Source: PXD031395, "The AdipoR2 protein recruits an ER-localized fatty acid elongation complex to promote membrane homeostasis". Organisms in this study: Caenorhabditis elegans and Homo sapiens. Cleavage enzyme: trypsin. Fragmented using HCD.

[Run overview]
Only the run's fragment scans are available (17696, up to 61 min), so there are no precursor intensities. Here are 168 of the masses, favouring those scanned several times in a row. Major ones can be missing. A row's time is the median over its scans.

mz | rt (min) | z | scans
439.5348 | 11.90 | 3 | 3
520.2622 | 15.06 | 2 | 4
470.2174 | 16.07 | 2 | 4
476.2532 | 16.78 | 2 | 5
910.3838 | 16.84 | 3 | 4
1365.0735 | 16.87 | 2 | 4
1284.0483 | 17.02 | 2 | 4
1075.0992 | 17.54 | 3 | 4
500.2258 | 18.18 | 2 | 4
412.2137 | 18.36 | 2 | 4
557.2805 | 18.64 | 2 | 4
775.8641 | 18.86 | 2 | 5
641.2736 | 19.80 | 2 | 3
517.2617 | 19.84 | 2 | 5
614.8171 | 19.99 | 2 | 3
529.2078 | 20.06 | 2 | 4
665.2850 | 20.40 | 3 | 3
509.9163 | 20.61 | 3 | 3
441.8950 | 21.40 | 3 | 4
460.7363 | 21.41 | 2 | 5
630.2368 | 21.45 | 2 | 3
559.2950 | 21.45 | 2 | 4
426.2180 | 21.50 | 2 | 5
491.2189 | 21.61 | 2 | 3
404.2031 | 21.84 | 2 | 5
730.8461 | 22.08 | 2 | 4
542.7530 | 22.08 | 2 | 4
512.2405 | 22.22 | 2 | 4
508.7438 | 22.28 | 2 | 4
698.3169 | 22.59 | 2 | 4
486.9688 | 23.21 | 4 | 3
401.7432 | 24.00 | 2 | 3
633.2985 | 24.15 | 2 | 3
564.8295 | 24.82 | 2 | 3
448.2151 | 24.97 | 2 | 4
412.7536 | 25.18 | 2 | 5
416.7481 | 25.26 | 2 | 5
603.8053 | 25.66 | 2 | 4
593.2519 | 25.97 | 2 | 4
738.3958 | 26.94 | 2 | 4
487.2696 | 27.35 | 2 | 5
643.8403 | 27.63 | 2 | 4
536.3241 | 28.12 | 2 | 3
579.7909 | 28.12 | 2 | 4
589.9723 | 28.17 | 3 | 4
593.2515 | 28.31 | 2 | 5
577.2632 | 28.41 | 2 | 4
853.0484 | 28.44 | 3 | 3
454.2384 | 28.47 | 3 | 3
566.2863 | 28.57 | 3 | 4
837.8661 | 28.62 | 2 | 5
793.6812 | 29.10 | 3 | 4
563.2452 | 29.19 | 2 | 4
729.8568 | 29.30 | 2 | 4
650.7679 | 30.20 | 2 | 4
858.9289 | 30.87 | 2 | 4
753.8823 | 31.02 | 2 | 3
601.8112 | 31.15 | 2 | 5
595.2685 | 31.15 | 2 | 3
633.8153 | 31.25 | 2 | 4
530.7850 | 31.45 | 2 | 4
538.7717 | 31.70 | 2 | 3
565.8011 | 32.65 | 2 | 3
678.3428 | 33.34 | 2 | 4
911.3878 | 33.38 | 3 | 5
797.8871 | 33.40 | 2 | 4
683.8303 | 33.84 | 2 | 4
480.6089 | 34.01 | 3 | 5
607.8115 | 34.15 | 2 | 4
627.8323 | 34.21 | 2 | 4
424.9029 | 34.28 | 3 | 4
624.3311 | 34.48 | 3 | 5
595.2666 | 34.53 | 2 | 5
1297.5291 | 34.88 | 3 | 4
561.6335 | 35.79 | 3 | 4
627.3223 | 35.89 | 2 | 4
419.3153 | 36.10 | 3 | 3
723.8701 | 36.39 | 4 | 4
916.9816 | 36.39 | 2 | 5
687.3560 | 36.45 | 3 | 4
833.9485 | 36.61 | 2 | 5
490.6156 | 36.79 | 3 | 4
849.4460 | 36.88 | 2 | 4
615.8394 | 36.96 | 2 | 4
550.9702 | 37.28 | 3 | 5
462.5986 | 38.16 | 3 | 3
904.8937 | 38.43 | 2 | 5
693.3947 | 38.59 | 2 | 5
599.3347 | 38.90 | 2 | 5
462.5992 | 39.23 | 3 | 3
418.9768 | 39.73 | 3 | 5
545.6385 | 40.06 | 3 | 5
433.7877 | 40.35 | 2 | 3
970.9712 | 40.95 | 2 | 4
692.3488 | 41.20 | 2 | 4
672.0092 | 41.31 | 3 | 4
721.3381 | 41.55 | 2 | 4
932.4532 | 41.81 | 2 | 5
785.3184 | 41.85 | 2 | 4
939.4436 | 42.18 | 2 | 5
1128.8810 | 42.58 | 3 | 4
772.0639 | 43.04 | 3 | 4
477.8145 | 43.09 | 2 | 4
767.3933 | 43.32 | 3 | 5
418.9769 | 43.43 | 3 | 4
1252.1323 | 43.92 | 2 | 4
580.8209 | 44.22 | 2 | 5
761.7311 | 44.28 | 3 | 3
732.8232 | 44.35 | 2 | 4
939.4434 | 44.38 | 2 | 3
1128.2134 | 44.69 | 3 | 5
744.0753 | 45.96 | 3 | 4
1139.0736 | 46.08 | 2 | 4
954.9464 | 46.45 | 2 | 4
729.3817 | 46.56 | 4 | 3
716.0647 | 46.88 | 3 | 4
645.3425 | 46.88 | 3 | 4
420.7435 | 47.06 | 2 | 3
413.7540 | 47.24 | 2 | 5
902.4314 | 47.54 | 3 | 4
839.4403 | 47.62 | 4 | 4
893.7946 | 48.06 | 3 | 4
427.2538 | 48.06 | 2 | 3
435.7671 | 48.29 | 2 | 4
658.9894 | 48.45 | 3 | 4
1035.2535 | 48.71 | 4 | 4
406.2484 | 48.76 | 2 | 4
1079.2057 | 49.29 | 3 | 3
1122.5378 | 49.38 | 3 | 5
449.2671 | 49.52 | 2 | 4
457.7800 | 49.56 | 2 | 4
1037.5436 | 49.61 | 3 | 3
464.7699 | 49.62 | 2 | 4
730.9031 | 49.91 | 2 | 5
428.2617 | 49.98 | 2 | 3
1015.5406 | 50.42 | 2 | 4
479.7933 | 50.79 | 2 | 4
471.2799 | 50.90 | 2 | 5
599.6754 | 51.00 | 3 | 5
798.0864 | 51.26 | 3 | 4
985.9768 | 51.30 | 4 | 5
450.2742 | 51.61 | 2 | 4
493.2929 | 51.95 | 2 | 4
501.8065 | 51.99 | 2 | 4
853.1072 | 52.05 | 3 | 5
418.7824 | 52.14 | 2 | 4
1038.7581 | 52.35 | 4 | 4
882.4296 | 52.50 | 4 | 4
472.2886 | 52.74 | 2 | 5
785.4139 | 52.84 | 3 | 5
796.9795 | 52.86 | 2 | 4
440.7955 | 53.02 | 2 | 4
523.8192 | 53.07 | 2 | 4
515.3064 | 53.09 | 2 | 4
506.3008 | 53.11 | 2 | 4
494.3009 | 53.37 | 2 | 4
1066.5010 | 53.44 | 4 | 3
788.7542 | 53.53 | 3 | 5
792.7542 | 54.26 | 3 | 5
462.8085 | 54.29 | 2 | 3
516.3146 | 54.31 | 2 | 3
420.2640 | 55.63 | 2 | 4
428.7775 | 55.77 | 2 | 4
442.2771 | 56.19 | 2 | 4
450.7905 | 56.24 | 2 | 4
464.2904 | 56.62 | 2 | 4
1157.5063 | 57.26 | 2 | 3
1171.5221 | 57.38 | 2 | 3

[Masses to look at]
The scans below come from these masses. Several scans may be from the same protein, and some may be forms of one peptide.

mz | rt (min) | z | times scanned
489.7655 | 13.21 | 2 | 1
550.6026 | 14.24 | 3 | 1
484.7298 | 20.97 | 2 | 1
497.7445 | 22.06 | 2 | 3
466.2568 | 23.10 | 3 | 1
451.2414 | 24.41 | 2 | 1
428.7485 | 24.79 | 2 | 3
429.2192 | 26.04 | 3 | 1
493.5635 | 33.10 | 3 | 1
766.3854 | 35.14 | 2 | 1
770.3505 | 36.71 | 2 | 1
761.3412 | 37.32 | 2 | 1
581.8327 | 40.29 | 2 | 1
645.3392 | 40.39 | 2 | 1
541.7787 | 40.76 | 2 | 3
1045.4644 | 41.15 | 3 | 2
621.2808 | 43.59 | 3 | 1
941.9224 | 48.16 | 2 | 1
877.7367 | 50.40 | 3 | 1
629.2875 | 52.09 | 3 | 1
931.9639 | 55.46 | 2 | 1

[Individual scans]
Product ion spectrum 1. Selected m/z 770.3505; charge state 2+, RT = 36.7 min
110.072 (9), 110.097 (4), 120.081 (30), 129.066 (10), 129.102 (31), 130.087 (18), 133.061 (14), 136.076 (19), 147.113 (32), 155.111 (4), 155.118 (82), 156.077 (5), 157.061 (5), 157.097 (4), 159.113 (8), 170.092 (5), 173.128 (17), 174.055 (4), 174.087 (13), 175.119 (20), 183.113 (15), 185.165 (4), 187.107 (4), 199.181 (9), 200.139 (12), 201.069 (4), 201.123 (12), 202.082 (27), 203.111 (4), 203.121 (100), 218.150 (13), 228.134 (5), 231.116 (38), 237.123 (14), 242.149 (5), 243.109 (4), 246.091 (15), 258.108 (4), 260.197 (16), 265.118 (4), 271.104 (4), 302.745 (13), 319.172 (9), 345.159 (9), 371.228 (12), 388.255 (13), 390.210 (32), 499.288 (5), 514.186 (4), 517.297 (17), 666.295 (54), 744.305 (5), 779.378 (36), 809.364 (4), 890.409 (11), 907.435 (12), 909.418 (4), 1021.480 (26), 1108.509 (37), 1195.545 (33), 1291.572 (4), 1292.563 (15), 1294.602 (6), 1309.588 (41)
Putative peptide: VMNSSNQLC[Methylthio]EQLK
Confidence in the match: 99%
Source protein: Enhancer of filamentation 1 (NEDD9, Q14511)
Ions assigned: 129.102 = y1-H2O | 130.087 = y1-NH3 | 147.113 = y1 | 174.087 = internal NS-CO | 202.082 = internal NS | 203.121 = a2 | 231.116 = b2 | 242.149 = internal QL | 243.109 = internal NQ | 246.091 = internal MN | 258.108 = internal EQ | 260.197 = y2 | 345.159 = b3 | 371.228 = y3-NH3 | 388.255 = y3 | 499.288 = y4-H2O | 517.297 = y4 | 666.295 = y5 | 744.305 = b7-NH3 | 779.378 = y6 | 890.409 = y7-NH3 | 907.435 = y7 | 1021.480 = y8 | 1108.509 = y9 | 1195.545 = y10 | 1291.572 = y11-H2O | 1292.563 = y11-NH3 | 1309.588 = y11

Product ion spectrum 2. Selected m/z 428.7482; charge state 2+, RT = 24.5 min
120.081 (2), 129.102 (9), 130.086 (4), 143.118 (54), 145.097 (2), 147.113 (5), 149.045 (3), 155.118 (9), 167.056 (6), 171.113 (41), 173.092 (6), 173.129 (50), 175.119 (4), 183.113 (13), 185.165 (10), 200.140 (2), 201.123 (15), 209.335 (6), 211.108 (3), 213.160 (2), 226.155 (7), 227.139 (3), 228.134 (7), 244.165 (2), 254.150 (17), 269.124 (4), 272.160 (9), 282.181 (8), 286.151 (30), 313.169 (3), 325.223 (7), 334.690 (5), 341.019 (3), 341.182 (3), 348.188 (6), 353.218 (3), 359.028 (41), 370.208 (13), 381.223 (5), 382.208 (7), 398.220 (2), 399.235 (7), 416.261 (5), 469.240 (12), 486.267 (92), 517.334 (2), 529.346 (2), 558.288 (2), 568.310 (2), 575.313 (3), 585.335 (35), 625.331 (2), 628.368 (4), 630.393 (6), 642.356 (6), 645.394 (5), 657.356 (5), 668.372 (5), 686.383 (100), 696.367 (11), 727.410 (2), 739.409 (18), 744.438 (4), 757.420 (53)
Putative peptide: VAPNSQLK
Confidence in the match: 95%
Source protein: BIG2 domain-containing protein (npp-12, P91495, Caenorhabditis elegans)
Ions assigned: 129.102 = y1-H2O | 130.086 = y1-NH3 | 143.118 = a2 | 147.113 = y1 | 171.113 = b2 | 334.690 = y6-H2O^2 | 370.208 = y7-H2O^2 | 382.208 = b4 | 469.240 = b5 | 668.372 = y6-H2O | 686.383 = y6 | 739.409 = y7-H2O | 757.420 = y7

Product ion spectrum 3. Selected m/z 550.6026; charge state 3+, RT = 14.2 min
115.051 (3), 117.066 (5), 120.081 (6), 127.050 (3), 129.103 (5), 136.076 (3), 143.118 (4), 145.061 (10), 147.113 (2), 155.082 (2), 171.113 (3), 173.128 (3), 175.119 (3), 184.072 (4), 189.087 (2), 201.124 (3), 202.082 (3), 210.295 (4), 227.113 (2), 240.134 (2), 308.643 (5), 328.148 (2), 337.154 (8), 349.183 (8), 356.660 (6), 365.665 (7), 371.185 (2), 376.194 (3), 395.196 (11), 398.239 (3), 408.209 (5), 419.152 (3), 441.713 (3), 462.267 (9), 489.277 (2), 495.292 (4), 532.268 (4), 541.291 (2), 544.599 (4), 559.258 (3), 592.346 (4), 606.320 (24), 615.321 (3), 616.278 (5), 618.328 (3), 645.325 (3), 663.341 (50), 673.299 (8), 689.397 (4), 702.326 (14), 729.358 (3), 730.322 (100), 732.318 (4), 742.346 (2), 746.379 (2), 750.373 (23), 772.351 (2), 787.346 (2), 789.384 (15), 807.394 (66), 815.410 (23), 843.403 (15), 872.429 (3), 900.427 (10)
Putative peptide: unknown

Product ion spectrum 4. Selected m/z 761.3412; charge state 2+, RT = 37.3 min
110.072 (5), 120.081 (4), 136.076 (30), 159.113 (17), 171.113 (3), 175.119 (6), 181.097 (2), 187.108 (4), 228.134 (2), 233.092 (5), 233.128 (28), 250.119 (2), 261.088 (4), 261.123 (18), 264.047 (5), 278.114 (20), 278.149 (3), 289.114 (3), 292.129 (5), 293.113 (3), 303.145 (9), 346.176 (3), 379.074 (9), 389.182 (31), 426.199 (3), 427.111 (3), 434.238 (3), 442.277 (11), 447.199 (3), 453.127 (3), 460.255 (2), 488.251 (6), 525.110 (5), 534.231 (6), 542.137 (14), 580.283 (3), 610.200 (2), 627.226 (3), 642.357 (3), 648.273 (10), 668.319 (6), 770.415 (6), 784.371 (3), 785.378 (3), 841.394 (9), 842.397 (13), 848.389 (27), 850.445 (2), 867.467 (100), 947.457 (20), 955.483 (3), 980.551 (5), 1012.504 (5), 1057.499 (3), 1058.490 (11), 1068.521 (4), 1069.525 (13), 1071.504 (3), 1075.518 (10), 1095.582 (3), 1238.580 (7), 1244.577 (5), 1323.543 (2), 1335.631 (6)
Putative peptide: YNC[Methylthio]DIPGAAEPVAR
Confidence in the match: 99%
Source protein: Enhancer of filamentation 1 (NEDD9, Q14511)
Ions assigned: 136.076 = immonium Y | 175.119 = y1 | 250.119 = a2 | 261.088 = b2-NH3 | 278.114 = b2 | 379.074 = internal NC[Methylthio]D | 426.199 = internal PGAAE | 427.111 = b3 | 434.238 = y9^2 | 442.277 = y4 | 525.110 = b4-NH3 | 542.137 = b4 | 642.357 = y6 | 770.415 = y8 | 850.445 = y9-NH3 | 867.467 = y9 | 980.551 = y10 | 1095.582 = y11 | 1244.577 = y12

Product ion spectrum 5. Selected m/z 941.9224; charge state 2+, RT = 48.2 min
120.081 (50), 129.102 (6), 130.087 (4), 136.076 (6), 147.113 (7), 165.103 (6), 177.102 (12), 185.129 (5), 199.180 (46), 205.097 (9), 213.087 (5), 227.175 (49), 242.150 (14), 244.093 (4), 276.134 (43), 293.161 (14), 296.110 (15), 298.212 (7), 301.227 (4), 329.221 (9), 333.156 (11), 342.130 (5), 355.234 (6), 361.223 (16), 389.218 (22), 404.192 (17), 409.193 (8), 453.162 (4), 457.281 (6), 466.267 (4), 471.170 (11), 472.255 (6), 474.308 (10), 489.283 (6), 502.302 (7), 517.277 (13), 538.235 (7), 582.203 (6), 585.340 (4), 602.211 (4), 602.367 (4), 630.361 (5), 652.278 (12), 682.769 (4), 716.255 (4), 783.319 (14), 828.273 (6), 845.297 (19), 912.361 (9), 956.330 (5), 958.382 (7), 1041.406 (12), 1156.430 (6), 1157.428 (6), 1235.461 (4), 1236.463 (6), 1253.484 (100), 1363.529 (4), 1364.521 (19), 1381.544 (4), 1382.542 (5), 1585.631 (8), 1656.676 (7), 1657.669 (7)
Putative peptide: ILAGFQPDEEMNEIC[Methylthio]K
Confidence in the match: 99%
Source protein: Breast cancer anti-estrogen resistance protein 3 (BCAR3, O75815)
Ions assigned: 120.081 = immonium F | 129.102 = y1-H2O | 130.087 = y1-NH3 | 147.113 = y1 | 177.102 = internal GF-CO | 185.129 = internal LA | 199.180 = a2 | 205.097 = internal GF | 213.087 = internal PD | 227.175 = b2 | 242.150 = internal LAG | 244.093 = internal NE | 276.134 = internal FQ | 296.110 = y2 | 298.212 = b3 | 333.156 = internal GFQ | 342.130 = internal PDE | 355.234 = b4 | 389.218 = internal LAGF | 404.192 = internal AGFQ | 409.193 = y3 | 471.170 = internal PDEE | 474.308 = a5 | 502.302 = b5 | 538.235 = y4 | 602.211 = internal PDEEM | 602.367 = a6 | 630.361 = b6 | 652.278 = y5 | 716.255 = internal PDEEMN | 783.319 = y6 | 912.361 = y7 | 1041.406 = y8 | 1156.430 = y9 | 1157.428 = y9 M+1 | 1236.463 = y10-NH3 | 1253.484 = y10 | 1363.529 = y11-H2O | 1364.521 = y11-NH3 | 1381.544 = y11 | 1382.542 = y11 M+1 | 1585.631 = y13 | 1656.676 = y14 | 1657.669 = y14 M+1

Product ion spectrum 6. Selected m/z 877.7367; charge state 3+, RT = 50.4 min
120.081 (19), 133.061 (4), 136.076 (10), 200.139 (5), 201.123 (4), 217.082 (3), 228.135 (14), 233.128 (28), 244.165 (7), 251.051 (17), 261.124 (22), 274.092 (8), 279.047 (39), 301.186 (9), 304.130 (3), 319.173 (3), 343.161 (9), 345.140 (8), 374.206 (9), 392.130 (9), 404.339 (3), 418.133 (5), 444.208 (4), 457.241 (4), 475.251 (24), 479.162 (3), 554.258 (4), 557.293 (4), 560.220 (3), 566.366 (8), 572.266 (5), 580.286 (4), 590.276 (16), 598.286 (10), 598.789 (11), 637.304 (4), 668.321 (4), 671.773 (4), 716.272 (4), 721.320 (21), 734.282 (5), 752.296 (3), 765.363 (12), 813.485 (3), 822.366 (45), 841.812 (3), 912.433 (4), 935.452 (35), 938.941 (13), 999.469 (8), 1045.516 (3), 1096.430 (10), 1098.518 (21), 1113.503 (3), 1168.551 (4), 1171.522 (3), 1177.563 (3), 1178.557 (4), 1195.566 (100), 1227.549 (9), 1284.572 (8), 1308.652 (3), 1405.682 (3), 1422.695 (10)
Putative peptide: C[Methylthio]ELSSSVQTDINLPYLTMDSSGPK
Confidence in the match: 99%
Source protein: Stress-70 protein, mitochondrial (HSPA9, P38646)
Ions assigned: 136.076 = immonium Y | 200.139 = internal VQ-CO | 201.123 = internal LS | 217.082 = internal TD | 228.135 = internal VQ | 233.128 = internal PY-CO | 244.165 = y2 | 251.051 = a2 | 261.124 = internal PY | 279.047 = b2 | 301.186 = y3 | 343.161 = internal DIN | 345.140 = internal QTD | 374.206 = internal LPY | 392.130 = b3 | 444.208 = internal VQTD | 457.241 = y5-H2O | 475.251 = y5 | 479.162 = b4 | 572.266 = y6-H2O | 590.276 = y6 | 598.286 = y11^2 | 598.789 = y11^2 M+1 | 721.320 = y7 | 734.282 = b7-H2O | 752.296 = b7 | 822.366 = y8 | 935.452 = y9 | 1096.430 = b10 | 1098.518 = y10 | 1177.563 = y11-H2O | 1178.557 = y11-H2O M+1 | 1195.566 = y11 | 1308.652 = y12 | 1422.695 = y13

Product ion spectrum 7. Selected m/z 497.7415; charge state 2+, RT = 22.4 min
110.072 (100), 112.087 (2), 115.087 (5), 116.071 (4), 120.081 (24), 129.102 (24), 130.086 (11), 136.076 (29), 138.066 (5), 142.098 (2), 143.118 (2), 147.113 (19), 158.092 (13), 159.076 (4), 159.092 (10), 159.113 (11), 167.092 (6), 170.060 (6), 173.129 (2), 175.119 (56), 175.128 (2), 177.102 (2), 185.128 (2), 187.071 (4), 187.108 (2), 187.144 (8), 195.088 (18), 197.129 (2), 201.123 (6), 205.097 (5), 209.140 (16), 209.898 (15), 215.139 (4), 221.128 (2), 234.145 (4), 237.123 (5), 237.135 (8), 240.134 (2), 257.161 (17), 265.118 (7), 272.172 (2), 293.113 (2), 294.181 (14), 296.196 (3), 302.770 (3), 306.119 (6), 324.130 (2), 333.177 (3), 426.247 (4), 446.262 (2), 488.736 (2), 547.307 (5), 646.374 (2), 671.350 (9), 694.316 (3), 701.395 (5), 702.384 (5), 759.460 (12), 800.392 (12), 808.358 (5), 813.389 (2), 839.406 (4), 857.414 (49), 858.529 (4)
Putative peptide: HGETFTFR
Confidence in the match: 98%
Source protein: Breast cancer anti-estrogen resistance protein 3 (BCAR3, O75815)
Ions assigned: 110.072 = immonium H | 112.087 = immonium R-NH3 | 120.081 = immonium F | 158.092 = y1-NH3 | 159.076 = internal GE-CO | 167.092 = a2 | 175.119 = y1 | 187.071 = internal GE | 195.088 = b2 | 306.119 = b3-H2O | 324.130 = b3 | 488.736 = p-H2O^2 | 671.350 = y5 | 800.392 = y6 | 839.406 = y7-H2O | 857.414 = y7
Looks chimeric with: HVLVTLGEK (2+), giving 147.113 = y1 | 237.135 = b2 | 333.177 = y3 | 446.262 = y4 | 547.307 = y5 | 646.374 = y6 | 759.460 = y7 | 858.529 = y8

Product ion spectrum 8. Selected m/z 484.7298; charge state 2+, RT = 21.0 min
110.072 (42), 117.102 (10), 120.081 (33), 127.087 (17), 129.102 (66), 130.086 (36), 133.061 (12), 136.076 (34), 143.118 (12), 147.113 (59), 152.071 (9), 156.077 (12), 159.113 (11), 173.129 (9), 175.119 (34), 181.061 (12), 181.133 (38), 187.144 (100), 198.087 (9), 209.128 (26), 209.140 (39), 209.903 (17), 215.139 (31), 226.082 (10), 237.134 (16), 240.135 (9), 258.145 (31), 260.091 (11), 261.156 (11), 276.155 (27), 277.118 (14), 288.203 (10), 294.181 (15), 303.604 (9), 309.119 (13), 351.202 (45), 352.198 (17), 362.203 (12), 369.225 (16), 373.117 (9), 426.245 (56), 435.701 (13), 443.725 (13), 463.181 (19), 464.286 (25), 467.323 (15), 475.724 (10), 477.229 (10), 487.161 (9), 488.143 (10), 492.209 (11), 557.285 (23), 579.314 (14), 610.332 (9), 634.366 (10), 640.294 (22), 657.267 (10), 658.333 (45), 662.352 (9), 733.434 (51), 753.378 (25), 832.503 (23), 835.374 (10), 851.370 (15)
Putative peptide: QNM[Oxidation]DLGFK
Confidence in the match: 99%
Source protein: Serpin A12 (SERPINA12, Q8IW75)
Ions assigned: 120.081 = immonium F | 129.102 = y1-H2O | 130.086 = y1-NH3 | 147.113 = y1 | 226.082 = b2-NH3 | 294.181 = y2 | 351.202 = y3 | 373.117 = b3-NH3 | 464.286 = y4 | 475.724 = p-H2O^2 | 487.161 = b4-H2O | 488.143 = b4-NH3 | 579.314 = y5 | 657.267 = b6-H2O | 662.352 = y6-CH4SO

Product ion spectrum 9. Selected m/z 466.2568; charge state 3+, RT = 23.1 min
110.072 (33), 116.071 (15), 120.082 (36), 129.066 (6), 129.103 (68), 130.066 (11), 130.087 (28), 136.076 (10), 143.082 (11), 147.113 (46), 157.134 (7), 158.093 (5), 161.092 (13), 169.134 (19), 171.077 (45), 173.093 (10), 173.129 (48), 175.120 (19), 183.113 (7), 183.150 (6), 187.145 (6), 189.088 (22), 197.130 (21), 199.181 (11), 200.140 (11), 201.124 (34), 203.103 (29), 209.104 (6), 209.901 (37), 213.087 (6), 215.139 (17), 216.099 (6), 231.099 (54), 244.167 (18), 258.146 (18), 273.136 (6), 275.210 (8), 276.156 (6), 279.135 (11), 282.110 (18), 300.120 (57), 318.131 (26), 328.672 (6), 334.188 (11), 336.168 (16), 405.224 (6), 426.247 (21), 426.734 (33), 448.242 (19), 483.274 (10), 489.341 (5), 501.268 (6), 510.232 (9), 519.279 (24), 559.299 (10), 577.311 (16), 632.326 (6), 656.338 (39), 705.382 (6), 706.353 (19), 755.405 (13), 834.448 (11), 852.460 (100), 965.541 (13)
Putative peptide: ISTELIKTM[Oxidation]TDK via the M+1 peak
Confidence in the match: 40%
Source protein: Nuclear hormone receptor family member odr-7 (odr-7, P41933, Caenorhabditis elegans), if the peptide is right
Ions assigned: 129.103 = y1-H2O | 130.087 = y1-NH3 | 147.113 = y1 | 173.093 = y3-H2O^2 | 173.129 = a2 | 183.113 = b2-H2O | 201.124 = b2 | 300.120 = internal STE-H2O | 318.131 = internal STE | 426.734 = y7^2 | 483.274 = y8^2 | 510.232 = y4 | 559.299 = b10-NH3^2 | 834.448 = y7-H2O | 852.460 = y7 | 965.541 = y8

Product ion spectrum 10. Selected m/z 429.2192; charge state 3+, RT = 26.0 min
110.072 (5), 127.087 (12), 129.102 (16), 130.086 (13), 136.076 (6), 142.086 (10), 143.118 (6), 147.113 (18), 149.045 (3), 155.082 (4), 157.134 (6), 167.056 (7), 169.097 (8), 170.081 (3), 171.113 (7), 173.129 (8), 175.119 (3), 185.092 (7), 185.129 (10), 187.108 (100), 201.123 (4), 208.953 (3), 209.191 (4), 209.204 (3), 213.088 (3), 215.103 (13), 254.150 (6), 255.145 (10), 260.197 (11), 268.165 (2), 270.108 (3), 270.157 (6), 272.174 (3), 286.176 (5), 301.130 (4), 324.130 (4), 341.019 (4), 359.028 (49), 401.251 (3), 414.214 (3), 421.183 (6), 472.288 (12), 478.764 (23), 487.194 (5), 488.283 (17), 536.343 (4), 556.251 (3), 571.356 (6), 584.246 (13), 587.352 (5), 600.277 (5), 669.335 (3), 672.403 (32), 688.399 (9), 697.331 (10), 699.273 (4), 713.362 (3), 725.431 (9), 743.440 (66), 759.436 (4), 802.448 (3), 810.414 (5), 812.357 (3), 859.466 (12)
Putative peptide: DVDPGEHYILK
Confidence in the match: 99%
Source protein: Arginase-1 (ARG1, P05089)
Ions assigned: 110.072 = immonium H | 129.102 = y1-H2O | 130.086 = y1-NH3 | 136.076 = immonium Y | 147.113 = y1 | 187.108 = a2 | 215.103 = b2 | 260.197 = y2 | 270.108 = internal DPG | 324.130 = internal GEH | 414.214 = internal HYI | 421.183 = internal PGEH | 478.764 = y8^2 | 487.194 = internal GEHY | 536.343 = y4 | 584.246 = internal PGEHY | 697.331 = internal PGEHYI | 802.448 = y6 | 859.466 = y7

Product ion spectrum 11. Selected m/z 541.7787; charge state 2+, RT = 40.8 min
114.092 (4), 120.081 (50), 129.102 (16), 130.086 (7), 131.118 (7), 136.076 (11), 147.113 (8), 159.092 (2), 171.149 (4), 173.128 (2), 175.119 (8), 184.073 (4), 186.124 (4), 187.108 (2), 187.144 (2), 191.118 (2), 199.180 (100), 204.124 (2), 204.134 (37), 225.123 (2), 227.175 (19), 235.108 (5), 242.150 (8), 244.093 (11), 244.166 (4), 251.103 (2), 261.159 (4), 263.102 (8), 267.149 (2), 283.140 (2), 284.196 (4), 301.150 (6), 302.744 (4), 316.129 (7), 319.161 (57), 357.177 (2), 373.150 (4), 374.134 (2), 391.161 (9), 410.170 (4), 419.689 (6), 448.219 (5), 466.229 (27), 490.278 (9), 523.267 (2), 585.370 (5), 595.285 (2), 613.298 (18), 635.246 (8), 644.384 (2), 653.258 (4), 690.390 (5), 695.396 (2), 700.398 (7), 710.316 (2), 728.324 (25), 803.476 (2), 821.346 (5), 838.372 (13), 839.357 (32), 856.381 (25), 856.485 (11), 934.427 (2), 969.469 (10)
Putative peptide: LLQRC[Methylthio]FEK
Confidence in the match: 70%
Source protein: Late cornified envelope-like proline-rich protein 1 (LELP1, Q5T871), if the peptide is right
Ions assigned: 120.081 = immonium F | 129.102 = y1-H2O | 130.086 = y1-NH3 | 147.113 = y1 | 199.180 = a2 | 227.175 = b2 | 242.150 = internal LQ | 419.689 = y6-H2O^2 | 710.316 = y5-H2O | 728.324 = y5 | 838.372 = y6-H2O | 839.357 = y6-NH3 | 856.381 = y6 | 969.469 = y7

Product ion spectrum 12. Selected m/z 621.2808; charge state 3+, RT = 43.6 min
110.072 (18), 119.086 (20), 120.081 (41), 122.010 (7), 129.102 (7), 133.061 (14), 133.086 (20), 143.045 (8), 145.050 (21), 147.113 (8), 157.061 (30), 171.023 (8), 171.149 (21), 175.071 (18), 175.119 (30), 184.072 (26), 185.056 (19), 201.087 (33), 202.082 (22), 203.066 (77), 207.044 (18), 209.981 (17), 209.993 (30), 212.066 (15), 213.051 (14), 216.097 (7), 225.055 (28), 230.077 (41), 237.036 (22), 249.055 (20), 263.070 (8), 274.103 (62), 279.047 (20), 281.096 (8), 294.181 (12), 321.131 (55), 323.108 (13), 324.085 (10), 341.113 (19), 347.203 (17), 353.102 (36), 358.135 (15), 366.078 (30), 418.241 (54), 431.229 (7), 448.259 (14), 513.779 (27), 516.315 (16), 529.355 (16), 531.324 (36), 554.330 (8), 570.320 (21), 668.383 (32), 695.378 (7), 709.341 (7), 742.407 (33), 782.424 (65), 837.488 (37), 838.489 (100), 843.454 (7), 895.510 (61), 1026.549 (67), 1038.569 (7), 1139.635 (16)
Putative peptide: NDQSC[Methylthio]EIMLNHLATAR
Confidence in the match: 99%
Source protein: Breast cancer anti-estrogen resistance protein 3 (BCAR3, O75815)
Ions assigned: 110.072 = immonium H | 175.119 = y1 | 202.082 = a2 | 212.066 = b2-H2O | 213.051 = b2-NH3 | 230.077 = b2 | 341.113 = b3-NH3 | 347.203 = y3 | 358.135 = b3 | 366.078 = internal SC[Methylthio]E | 418.241 = y4 | 448.259 = y8^2 | 513.779 = y9^2 | 531.324 = y5 | 570.320 = y10^2 | 668.383 = y6 | 709.341 = y12^2 | 782.424 = y7 | 895.510 = y8 | 1026.549 = y9 | 1139.635 = y10

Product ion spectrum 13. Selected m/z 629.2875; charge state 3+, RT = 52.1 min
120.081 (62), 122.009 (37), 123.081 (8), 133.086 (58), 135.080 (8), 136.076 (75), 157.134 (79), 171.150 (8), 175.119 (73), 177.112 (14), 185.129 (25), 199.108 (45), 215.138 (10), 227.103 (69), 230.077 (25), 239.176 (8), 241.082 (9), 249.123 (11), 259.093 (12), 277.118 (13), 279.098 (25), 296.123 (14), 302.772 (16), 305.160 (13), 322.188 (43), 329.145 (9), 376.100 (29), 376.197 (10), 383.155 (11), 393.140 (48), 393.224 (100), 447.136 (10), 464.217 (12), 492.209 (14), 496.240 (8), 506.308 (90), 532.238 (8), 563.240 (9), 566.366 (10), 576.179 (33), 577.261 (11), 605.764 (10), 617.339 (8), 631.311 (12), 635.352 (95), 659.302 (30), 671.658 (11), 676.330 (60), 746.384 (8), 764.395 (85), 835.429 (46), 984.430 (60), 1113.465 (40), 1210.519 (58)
Putative peptide: ALYDNVPEC[Methylthio]AEELAFR
Confidence in the match: 99%
Source protein: Enhancer of filamentation 1 (NEDD9, Q14511)
Ions assigned: 120.081 = immonium F | 136.076 = immonium Y | 157.134 = a2 | 175.119 = y1 | 185.129 = b2 | 199.108 = internal PE-CO | 227.103 = internal PE | 230.077 = internal DN | 241.082 = internal EE-H2O | 259.093 = internal EE | 279.098 = internal YD | 305.160 = y2-NH3 | 322.188 = y2 | 329.145 = internal DNV | 376.100 = internal PEC[Methylthio] | 376.197 = y3-NH3 | 393.140 = internal YDN | 393.224 = y3 | 447.136 = internal PEC[Methylthio]A | 492.209 = internal YDNV | 506.308 = y4 | 576.179 = internal PEC[Methylthio]AE | 577.261 = b5 | 605.764 = y10^2 | 617.339 = y5-H2O | 635.352 = y5 | 659.302 = b6-NH3 | 676.330 = b6 | 746.384 = y6-H2O | 764.395 = y6 | 835.429 = y7 | 984.430 = y8 | 1113.465 = y9 | 1210.519 = y10

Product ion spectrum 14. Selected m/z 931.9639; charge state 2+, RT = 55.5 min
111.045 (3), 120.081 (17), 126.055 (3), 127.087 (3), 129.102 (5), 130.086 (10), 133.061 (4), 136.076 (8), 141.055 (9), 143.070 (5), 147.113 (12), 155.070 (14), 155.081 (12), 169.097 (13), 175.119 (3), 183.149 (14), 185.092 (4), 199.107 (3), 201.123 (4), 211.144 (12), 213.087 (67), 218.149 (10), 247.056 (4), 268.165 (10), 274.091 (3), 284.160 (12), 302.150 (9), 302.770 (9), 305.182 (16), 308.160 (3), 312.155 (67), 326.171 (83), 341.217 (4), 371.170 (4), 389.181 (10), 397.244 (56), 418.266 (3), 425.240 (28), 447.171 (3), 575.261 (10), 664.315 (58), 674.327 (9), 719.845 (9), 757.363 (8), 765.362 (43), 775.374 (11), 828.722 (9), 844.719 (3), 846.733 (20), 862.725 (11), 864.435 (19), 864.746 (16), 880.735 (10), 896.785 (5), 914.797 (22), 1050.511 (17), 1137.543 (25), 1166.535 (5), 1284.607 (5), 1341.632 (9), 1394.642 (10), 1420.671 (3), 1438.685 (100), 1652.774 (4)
Putative peptide: IPDVPGFSWVTPC[Methylthio]ISAK
Confidence in the match: 99%
Source protein: Arginase-1 (ARG1, P05089)
Ions assigned: 120.081 = immonium F | 127.087 = internal PG-CO | 129.102 = y1-H2O | 130.086 = y1-NH3 | 147.113 = y1 | 155.081 = internal PG | 183.149 = a2 | 185.092 = internal PD-CO | 199.107 = internal TP | 201.123 = y2-NH3 | 211.144 = b2 | 213.087 = internal PD | 218.149 = y2 | 247.056 = internal PC[Methylthio] | 302.150 = internal PGF | 305.182 = y3 | 308.160 = b3-H2O | 312.155 = internal PDV | 326.171 = b3 | 389.181 = internal PGFS | 397.244 = a4 | 418.266 = y4 | 425.240 = b4 | 447.171 = internal VTPC[Methylthio] | 575.261 = internal PGFSW | 664.315 = y6 | 674.327 = internal PGFSWV | 719.845 = y13^2 | 765.362 = y7 | 864.435 = y8 | 1050.511 = y9 | 1137.543 = y10 | 1284.607 = y11 | 1341.632 = y12 | 1420.671 = y13-H2O | 1438.685 = y13 | 1652.774 = y15

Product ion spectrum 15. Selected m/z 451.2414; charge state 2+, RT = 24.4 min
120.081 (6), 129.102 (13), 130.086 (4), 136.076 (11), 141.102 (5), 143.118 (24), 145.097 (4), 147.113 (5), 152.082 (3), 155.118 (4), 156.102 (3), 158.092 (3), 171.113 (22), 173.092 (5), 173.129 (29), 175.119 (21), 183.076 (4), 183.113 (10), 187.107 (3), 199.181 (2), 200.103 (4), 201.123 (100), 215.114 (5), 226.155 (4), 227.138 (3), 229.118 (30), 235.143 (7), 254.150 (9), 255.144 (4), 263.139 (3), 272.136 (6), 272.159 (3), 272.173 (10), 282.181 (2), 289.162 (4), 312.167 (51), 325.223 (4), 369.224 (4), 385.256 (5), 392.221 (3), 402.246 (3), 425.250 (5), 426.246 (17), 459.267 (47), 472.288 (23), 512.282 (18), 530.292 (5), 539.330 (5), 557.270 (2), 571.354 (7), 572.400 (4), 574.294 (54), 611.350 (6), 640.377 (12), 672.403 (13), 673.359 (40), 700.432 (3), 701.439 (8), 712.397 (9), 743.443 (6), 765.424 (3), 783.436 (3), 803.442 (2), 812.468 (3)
Putative peptide: DLVDGINR
Confidence in the match: 99%
Source protein: Enhancer of filamentation 1 (NEDD9, Q14511)
Ions assigned: 143.118 = internal GI-CO | 158.092 = y1-NH3 | 171.113 = internal GI | 175.119 = y1 | 201.123 = a2 | 229.118 = b2 | 272.136 = y2-NH3 | 289.162 = y2 | 402.246 = y3 | 459.267 = y4 | 557.270 = y5-NH3 | 574.294 = y5 | 673.359 = y6

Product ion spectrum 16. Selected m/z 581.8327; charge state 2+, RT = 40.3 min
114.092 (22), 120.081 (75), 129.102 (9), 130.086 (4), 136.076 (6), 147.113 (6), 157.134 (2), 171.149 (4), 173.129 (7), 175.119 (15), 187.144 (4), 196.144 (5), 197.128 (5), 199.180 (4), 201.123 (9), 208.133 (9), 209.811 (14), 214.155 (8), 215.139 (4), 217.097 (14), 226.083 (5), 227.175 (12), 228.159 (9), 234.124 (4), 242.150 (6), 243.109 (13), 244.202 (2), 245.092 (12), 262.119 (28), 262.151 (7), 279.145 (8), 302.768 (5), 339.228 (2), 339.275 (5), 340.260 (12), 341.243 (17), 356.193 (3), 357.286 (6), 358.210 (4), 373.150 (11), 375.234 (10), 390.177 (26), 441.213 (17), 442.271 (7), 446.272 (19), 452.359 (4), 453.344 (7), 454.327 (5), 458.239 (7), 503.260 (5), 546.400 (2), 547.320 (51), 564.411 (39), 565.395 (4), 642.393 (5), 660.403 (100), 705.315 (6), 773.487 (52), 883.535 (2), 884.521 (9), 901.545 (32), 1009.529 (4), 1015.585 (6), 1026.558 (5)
Putative peptide: FNQILTALSR
Confidence in the match: 99%
Source protein: Breast cancer anti-estrogen resistance protein 3 (BCAR3, O75815)
Ions assigned: 120.081 = immonium F | 173.129 = internal LS-CO | 175.119 = y1 | 187.144 = internal LT-CO | 197.128 = internal LT-H2O | 199.180 = internal IL-CO | 201.123 = internal LS | 214.155 = internal QI-CO | 215.139 = internal LT | 227.175 = internal IL | 234.124 = a2 | 242.150 = internal QI | 243.109 = internal NQ | 245.092 = b2-NH3 | 262.119 = b2 | 262.151 = y2 | 356.193 = internal NQI | 358.210 = y3-NH3 | 373.150 = b3-NH3 | 375.234 = y3 | 390.177 = b3 | 442.271 = y8-H2O^2 | 446.272 = y4 | 503.260 = b4 | 547.320 = y5 | 642.393 = y6-H2O | 660.403 = y6 | 773.487 = y7 | 883.535 = y8-H2O | 884.521 = y8-NH3 | 901.545 = y8 | 1015.585 = y9

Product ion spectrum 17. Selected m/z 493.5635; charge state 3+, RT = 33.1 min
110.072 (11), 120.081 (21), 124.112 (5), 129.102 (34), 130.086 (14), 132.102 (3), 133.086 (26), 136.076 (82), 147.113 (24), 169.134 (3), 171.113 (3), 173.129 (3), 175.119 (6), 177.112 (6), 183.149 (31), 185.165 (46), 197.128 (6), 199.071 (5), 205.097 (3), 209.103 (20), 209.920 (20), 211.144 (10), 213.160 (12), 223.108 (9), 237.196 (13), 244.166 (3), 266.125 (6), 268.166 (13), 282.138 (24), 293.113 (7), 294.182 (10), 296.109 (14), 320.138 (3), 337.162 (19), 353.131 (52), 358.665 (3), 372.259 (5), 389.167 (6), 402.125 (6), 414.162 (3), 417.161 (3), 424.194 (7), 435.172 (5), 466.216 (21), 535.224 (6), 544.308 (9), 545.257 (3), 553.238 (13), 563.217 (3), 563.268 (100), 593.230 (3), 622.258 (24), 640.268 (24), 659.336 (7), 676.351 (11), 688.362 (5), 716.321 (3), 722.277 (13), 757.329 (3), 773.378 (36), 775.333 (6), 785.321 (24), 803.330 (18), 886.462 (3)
Putative peptide: AHQSESYLPIGC[Methylthio]K
Confidence in the match: 99%
Source protein: Breast cancer anti-estrogen resistance protein 3 (BCAR3, O75815)
Ions assigned: 110.072 = immonium H | 129.102 = y1-H2O | 130.086 = y1-NH3 | 136.076 = immonium Y | 147.113 = y1 | 171.113 = internal IG | 183.149 = internal LP-CO | 209.103 = b2 | 211.144 = internal LP | 266.125 = internal HQ | 268.166 = internal PIG | 282.138 = y5^2 | 296.109 = y2 | 320.138 = b3-NH3 | 337.162 = b3 | 353.131 = y3 | 417.161 = internal PIGC[Methylthio] | 424.194 = b4 | 466.216 = y4 | 535.224 = b5-H2O | 553.238 = b5 | 563.268 = y5 | 622.258 = b6-H2O | 640.268 = b6 | 676.351 = y6 | 775.333 = a7 | 785.321 = b7-H2O | 803.330 = b7

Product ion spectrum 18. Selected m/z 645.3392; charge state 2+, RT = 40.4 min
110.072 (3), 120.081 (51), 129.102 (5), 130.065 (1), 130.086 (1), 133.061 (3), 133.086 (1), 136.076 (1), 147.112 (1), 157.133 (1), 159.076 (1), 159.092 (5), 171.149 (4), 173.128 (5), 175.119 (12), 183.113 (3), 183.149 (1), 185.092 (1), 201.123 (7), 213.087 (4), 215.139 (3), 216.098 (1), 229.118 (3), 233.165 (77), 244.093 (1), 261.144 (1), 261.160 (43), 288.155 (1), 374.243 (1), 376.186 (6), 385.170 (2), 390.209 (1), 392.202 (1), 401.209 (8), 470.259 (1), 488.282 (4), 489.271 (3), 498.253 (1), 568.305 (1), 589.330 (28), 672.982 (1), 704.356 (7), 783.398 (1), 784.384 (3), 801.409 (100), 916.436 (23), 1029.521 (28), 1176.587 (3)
Putative peptide: LFLDPDTAIER
Confidence in the match: 99%
Source protein: Enhancer of filamentation 1 (NEDD9, Q14511)
Ions assigned: 120.081 = immonium F | 175.119 = y1 | 185.092 = internal DP-CO | 201.123 = internal LD-CO | 213.087 = internal DP | 229.118 = internal LD | 233.165 = a2 | 261.160 = b2 | 374.243 = b3 | 376.186 = internal FLD | 385.170 = internal PDTA | 392.202 = y7-H2O^2 | 401.209 = y7^2 | 488.282 = y4 | 489.271 = b4 | 498.253 = internal PDTAI | 589.330 = y5 | 704.356 = y6 | 783.398 = y7-H2O | 784.384 = b7-H2O | 801.409 = y7 | 916.436 = y8 | 1029.521 = y9 | 1176.587 = y10

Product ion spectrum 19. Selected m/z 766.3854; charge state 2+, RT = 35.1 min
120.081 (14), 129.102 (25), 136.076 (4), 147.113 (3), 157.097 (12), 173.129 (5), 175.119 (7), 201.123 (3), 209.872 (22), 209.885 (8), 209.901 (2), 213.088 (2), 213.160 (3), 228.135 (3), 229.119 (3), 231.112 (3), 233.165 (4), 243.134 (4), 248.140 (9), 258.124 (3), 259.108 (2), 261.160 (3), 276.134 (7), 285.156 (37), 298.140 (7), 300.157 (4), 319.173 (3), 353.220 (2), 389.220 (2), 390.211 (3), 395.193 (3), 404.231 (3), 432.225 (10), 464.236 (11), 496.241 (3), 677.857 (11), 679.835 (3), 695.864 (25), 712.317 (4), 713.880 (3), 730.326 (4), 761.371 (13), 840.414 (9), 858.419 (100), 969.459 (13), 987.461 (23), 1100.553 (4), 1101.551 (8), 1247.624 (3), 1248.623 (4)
Putative peptide: GVQFLEPPAETSEK
Confidence in the match: 99%
Source protein: Enhancer of filamentation 1 (NEDD9, Q14511)
Ions assigned: 120.081 = immonium F | 129.102 = a2 | 147.113 = y1 | 157.097 = b2 | 228.135 = internal VQ | 233.165 = internal FL-CO | 243.134 = internal LE | 248.140 = internal QF-CO | 261.160 = internal FL | 276.134 = internal QF | 285.156 = b3 | 298.140 = internal PAE | 389.220 = internal QFL | 395.193 = internal EPPA | 404.231 = a4 | 432.225 = b4 | 464.236 = y4 | 496.241 = internal PPAET | 679.835 = y12-NH3^2 | 761.371 = y7 | 840.414 = y8-H2O | 858.419 = y8 | 969.459 = y9-H2O | 987.461 = y9 | 1100.553 = y10 | 1247.624 = y11 | 1248.623 = y11 M+1

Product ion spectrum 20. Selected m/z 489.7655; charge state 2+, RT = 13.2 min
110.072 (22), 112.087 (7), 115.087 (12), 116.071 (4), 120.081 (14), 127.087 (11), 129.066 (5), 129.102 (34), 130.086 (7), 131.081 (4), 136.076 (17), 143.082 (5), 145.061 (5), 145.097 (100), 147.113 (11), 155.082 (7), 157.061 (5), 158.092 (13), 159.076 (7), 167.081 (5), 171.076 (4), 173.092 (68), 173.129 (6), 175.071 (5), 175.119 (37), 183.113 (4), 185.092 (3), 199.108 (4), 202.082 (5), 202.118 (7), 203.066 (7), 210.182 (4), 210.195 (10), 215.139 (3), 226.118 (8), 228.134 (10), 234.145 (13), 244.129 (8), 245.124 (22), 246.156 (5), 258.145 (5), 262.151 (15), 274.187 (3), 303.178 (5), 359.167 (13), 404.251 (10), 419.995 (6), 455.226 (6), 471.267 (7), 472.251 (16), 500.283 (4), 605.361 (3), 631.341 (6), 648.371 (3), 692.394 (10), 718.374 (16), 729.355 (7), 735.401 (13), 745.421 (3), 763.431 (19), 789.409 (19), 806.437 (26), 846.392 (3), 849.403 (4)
Putative peptide: TAASR[Deamidated]SGLSK
Confidence in the match: 90%
Source protein: Keratin, type II cytoskeletal 80 (KRT80, Q6KB66) (or a close relative), a common contaminant
Ions assigned: 115.087 = internal AA-CO | 129.102 = y1-H2O | 130.086 = y1-NH3 | 131.081 = internal AS-CO | 143.082 = internal AA | 145.061 = internal SG | 145.097 = a2 | 147.113 = y1 | 155.082 = b2-H2O | 159.076 = internal AS | 173.092 = b2 | 226.118 = b3-H2O | 234.145 = y2 | 244.129 = b3 | 245.124 = internal SR[Deamidated] | 258.145 = internal SGL | 404.251 = y4 | 631.341 = y6-NH3 | 648.371 = y6 | 718.374 = y7-NH3 | 735.401 = y7 | 789.409 = y8-NH3 | 806.437 = y8

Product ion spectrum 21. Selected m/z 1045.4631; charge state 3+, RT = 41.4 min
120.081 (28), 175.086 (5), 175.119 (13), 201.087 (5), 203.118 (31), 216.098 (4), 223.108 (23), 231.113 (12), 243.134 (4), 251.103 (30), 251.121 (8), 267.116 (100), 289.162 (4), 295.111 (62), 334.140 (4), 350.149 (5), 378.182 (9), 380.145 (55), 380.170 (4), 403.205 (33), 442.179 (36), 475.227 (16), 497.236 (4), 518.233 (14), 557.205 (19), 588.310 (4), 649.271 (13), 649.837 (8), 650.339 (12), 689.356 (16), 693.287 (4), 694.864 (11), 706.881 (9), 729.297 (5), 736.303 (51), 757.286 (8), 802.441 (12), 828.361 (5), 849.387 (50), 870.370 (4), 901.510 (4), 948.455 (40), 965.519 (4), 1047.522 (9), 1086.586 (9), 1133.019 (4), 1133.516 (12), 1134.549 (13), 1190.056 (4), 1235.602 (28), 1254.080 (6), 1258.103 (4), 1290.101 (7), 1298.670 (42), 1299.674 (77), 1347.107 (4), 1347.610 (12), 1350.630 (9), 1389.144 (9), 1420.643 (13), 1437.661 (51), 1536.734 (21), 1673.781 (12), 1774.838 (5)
Putative peptide: M[Oxidation]FFDAELSQM[Oxidation]QTHVSDTSVVLSMDNNR
Confidence in the match: 99%
Source protein: Keratin, type II cytoskeletal 5 (KRT5, P13647) (or a close relative), a common contaminant
Ions assigned: 120.081 = immonium F | 175.119 = y1 | 201.087 = internal AE | 216.098 = internal SQ | 231.113 = b2-CH4SO | 243.134 = internal EL | 251.103 = y4-NH3^2 | 267.116 = a2 | 289.162 = y2 | 295.111 = b2 | 334.140 = internal FDA | 378.182 = b3-CH4SO | 403.205 = y3 | 442.179 = b3 | 518.233 = y4 | 557.205 = b4 | 649.271 = y5 | 693.287 = b6-CH4SO | 736.303 = y6 | 757.286 = b6 | 849.387 = y7 | 870.370 = b7 | 948.455 = y8 | 1047.522 = y9 | 1133.019 = y20^2 | 1134.549 = y10 | 1235.602 = y11 | 1254.080 = y22^2 | 1347.107 = y24^2 | 1347.610 = y24^2 M+1 | 1350.630 = y12 | 1420.643 = y25^2 | 1437.661 = y13 | 1536.734 = y14 | 1673.781 = y15 | 1774.838 = y16

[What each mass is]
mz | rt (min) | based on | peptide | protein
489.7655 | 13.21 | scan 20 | TAASR[Deamidated]SGLSK | KRT80 (or a close relative), a contaminant
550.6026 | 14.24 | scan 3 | no label | -
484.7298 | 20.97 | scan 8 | QNM[Oxidation]DLGFK | SERPINA12
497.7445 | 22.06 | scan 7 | HGETFTFR | BCAR3
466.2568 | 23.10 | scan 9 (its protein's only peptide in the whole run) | ISTELIKTM[Oxidation]TDK via the M+1 peak (only a guess) | odr-7, if the peptide is right (rests on one peptide)
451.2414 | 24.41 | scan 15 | DLVDGINR | NEDD9
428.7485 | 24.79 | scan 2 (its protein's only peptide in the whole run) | VAPNSQLK | npp-12 (rests on one peptide)
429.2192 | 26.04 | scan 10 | DVDPGEHYILK | ARG1
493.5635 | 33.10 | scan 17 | AHQSESYLPIGC[Methylthio]K | BCAR3
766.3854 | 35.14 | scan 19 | GVQFLEPPAETSEK | NEDD9
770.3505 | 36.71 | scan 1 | VMNSSNQLC[Methylthio]EQLK | NEDD9
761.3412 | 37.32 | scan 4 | YNC[Methylthio]DIPGAAEPVAR | NEDD9
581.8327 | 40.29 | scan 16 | FNQILTALSR | BCAR3
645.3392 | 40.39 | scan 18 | LFLDPDTAIER | NEDD9
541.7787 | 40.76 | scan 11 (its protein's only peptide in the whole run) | LLQRC[Methylthio]FEK (uncertain) | LELP1, if the peptide is right (rests on one peptide)
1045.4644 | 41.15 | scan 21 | M[Oxidation]FFDAELSQM[Oxidation]QTHVSDTSVVLSMDNNR | KRT5 (or a close relative), a contaminant
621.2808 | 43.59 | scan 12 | NDQSC[Methylthio]EIMLNHLATAR | BCAR3
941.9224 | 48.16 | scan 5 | ILAGFQPDEEMNEIC[Methylthio]K | BCAR3
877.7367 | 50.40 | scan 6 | C[Methylthio]ELSSSVQTDINLPYLTMDSSGPK | HSPA9
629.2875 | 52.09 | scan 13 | ALYDNVPEC[Methylthio]AEELAFR | NEDD9
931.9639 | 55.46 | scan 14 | IPDVPGFSWVTPC[Methylthio]ISAK | ARG1

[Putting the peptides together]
- Scans 1, 4, 13, 15, 18 and 19: 6 peptides of Enhancer of filamentation 1 (NEDD9, Q14511). These scans cover residues 10-25, 279-292, 322-335, 360-367, 402-412 and 776-788 of its 834 residues.
- Scans 5, 7, 12, 16 and 17: 5 peptides of Breast cancer anti-estrogen resistance protein 3 (BCAR3, O75815). These scans cover residues 99-106, 335-347, 733-748, 764-779 and 804-813 of its 825 residues.
- Scans 10 and 14: 2 peptides of Arginase-1 (ARG1, P05089). These scans cover residues 156-172 and 181-191 of its 322 residues.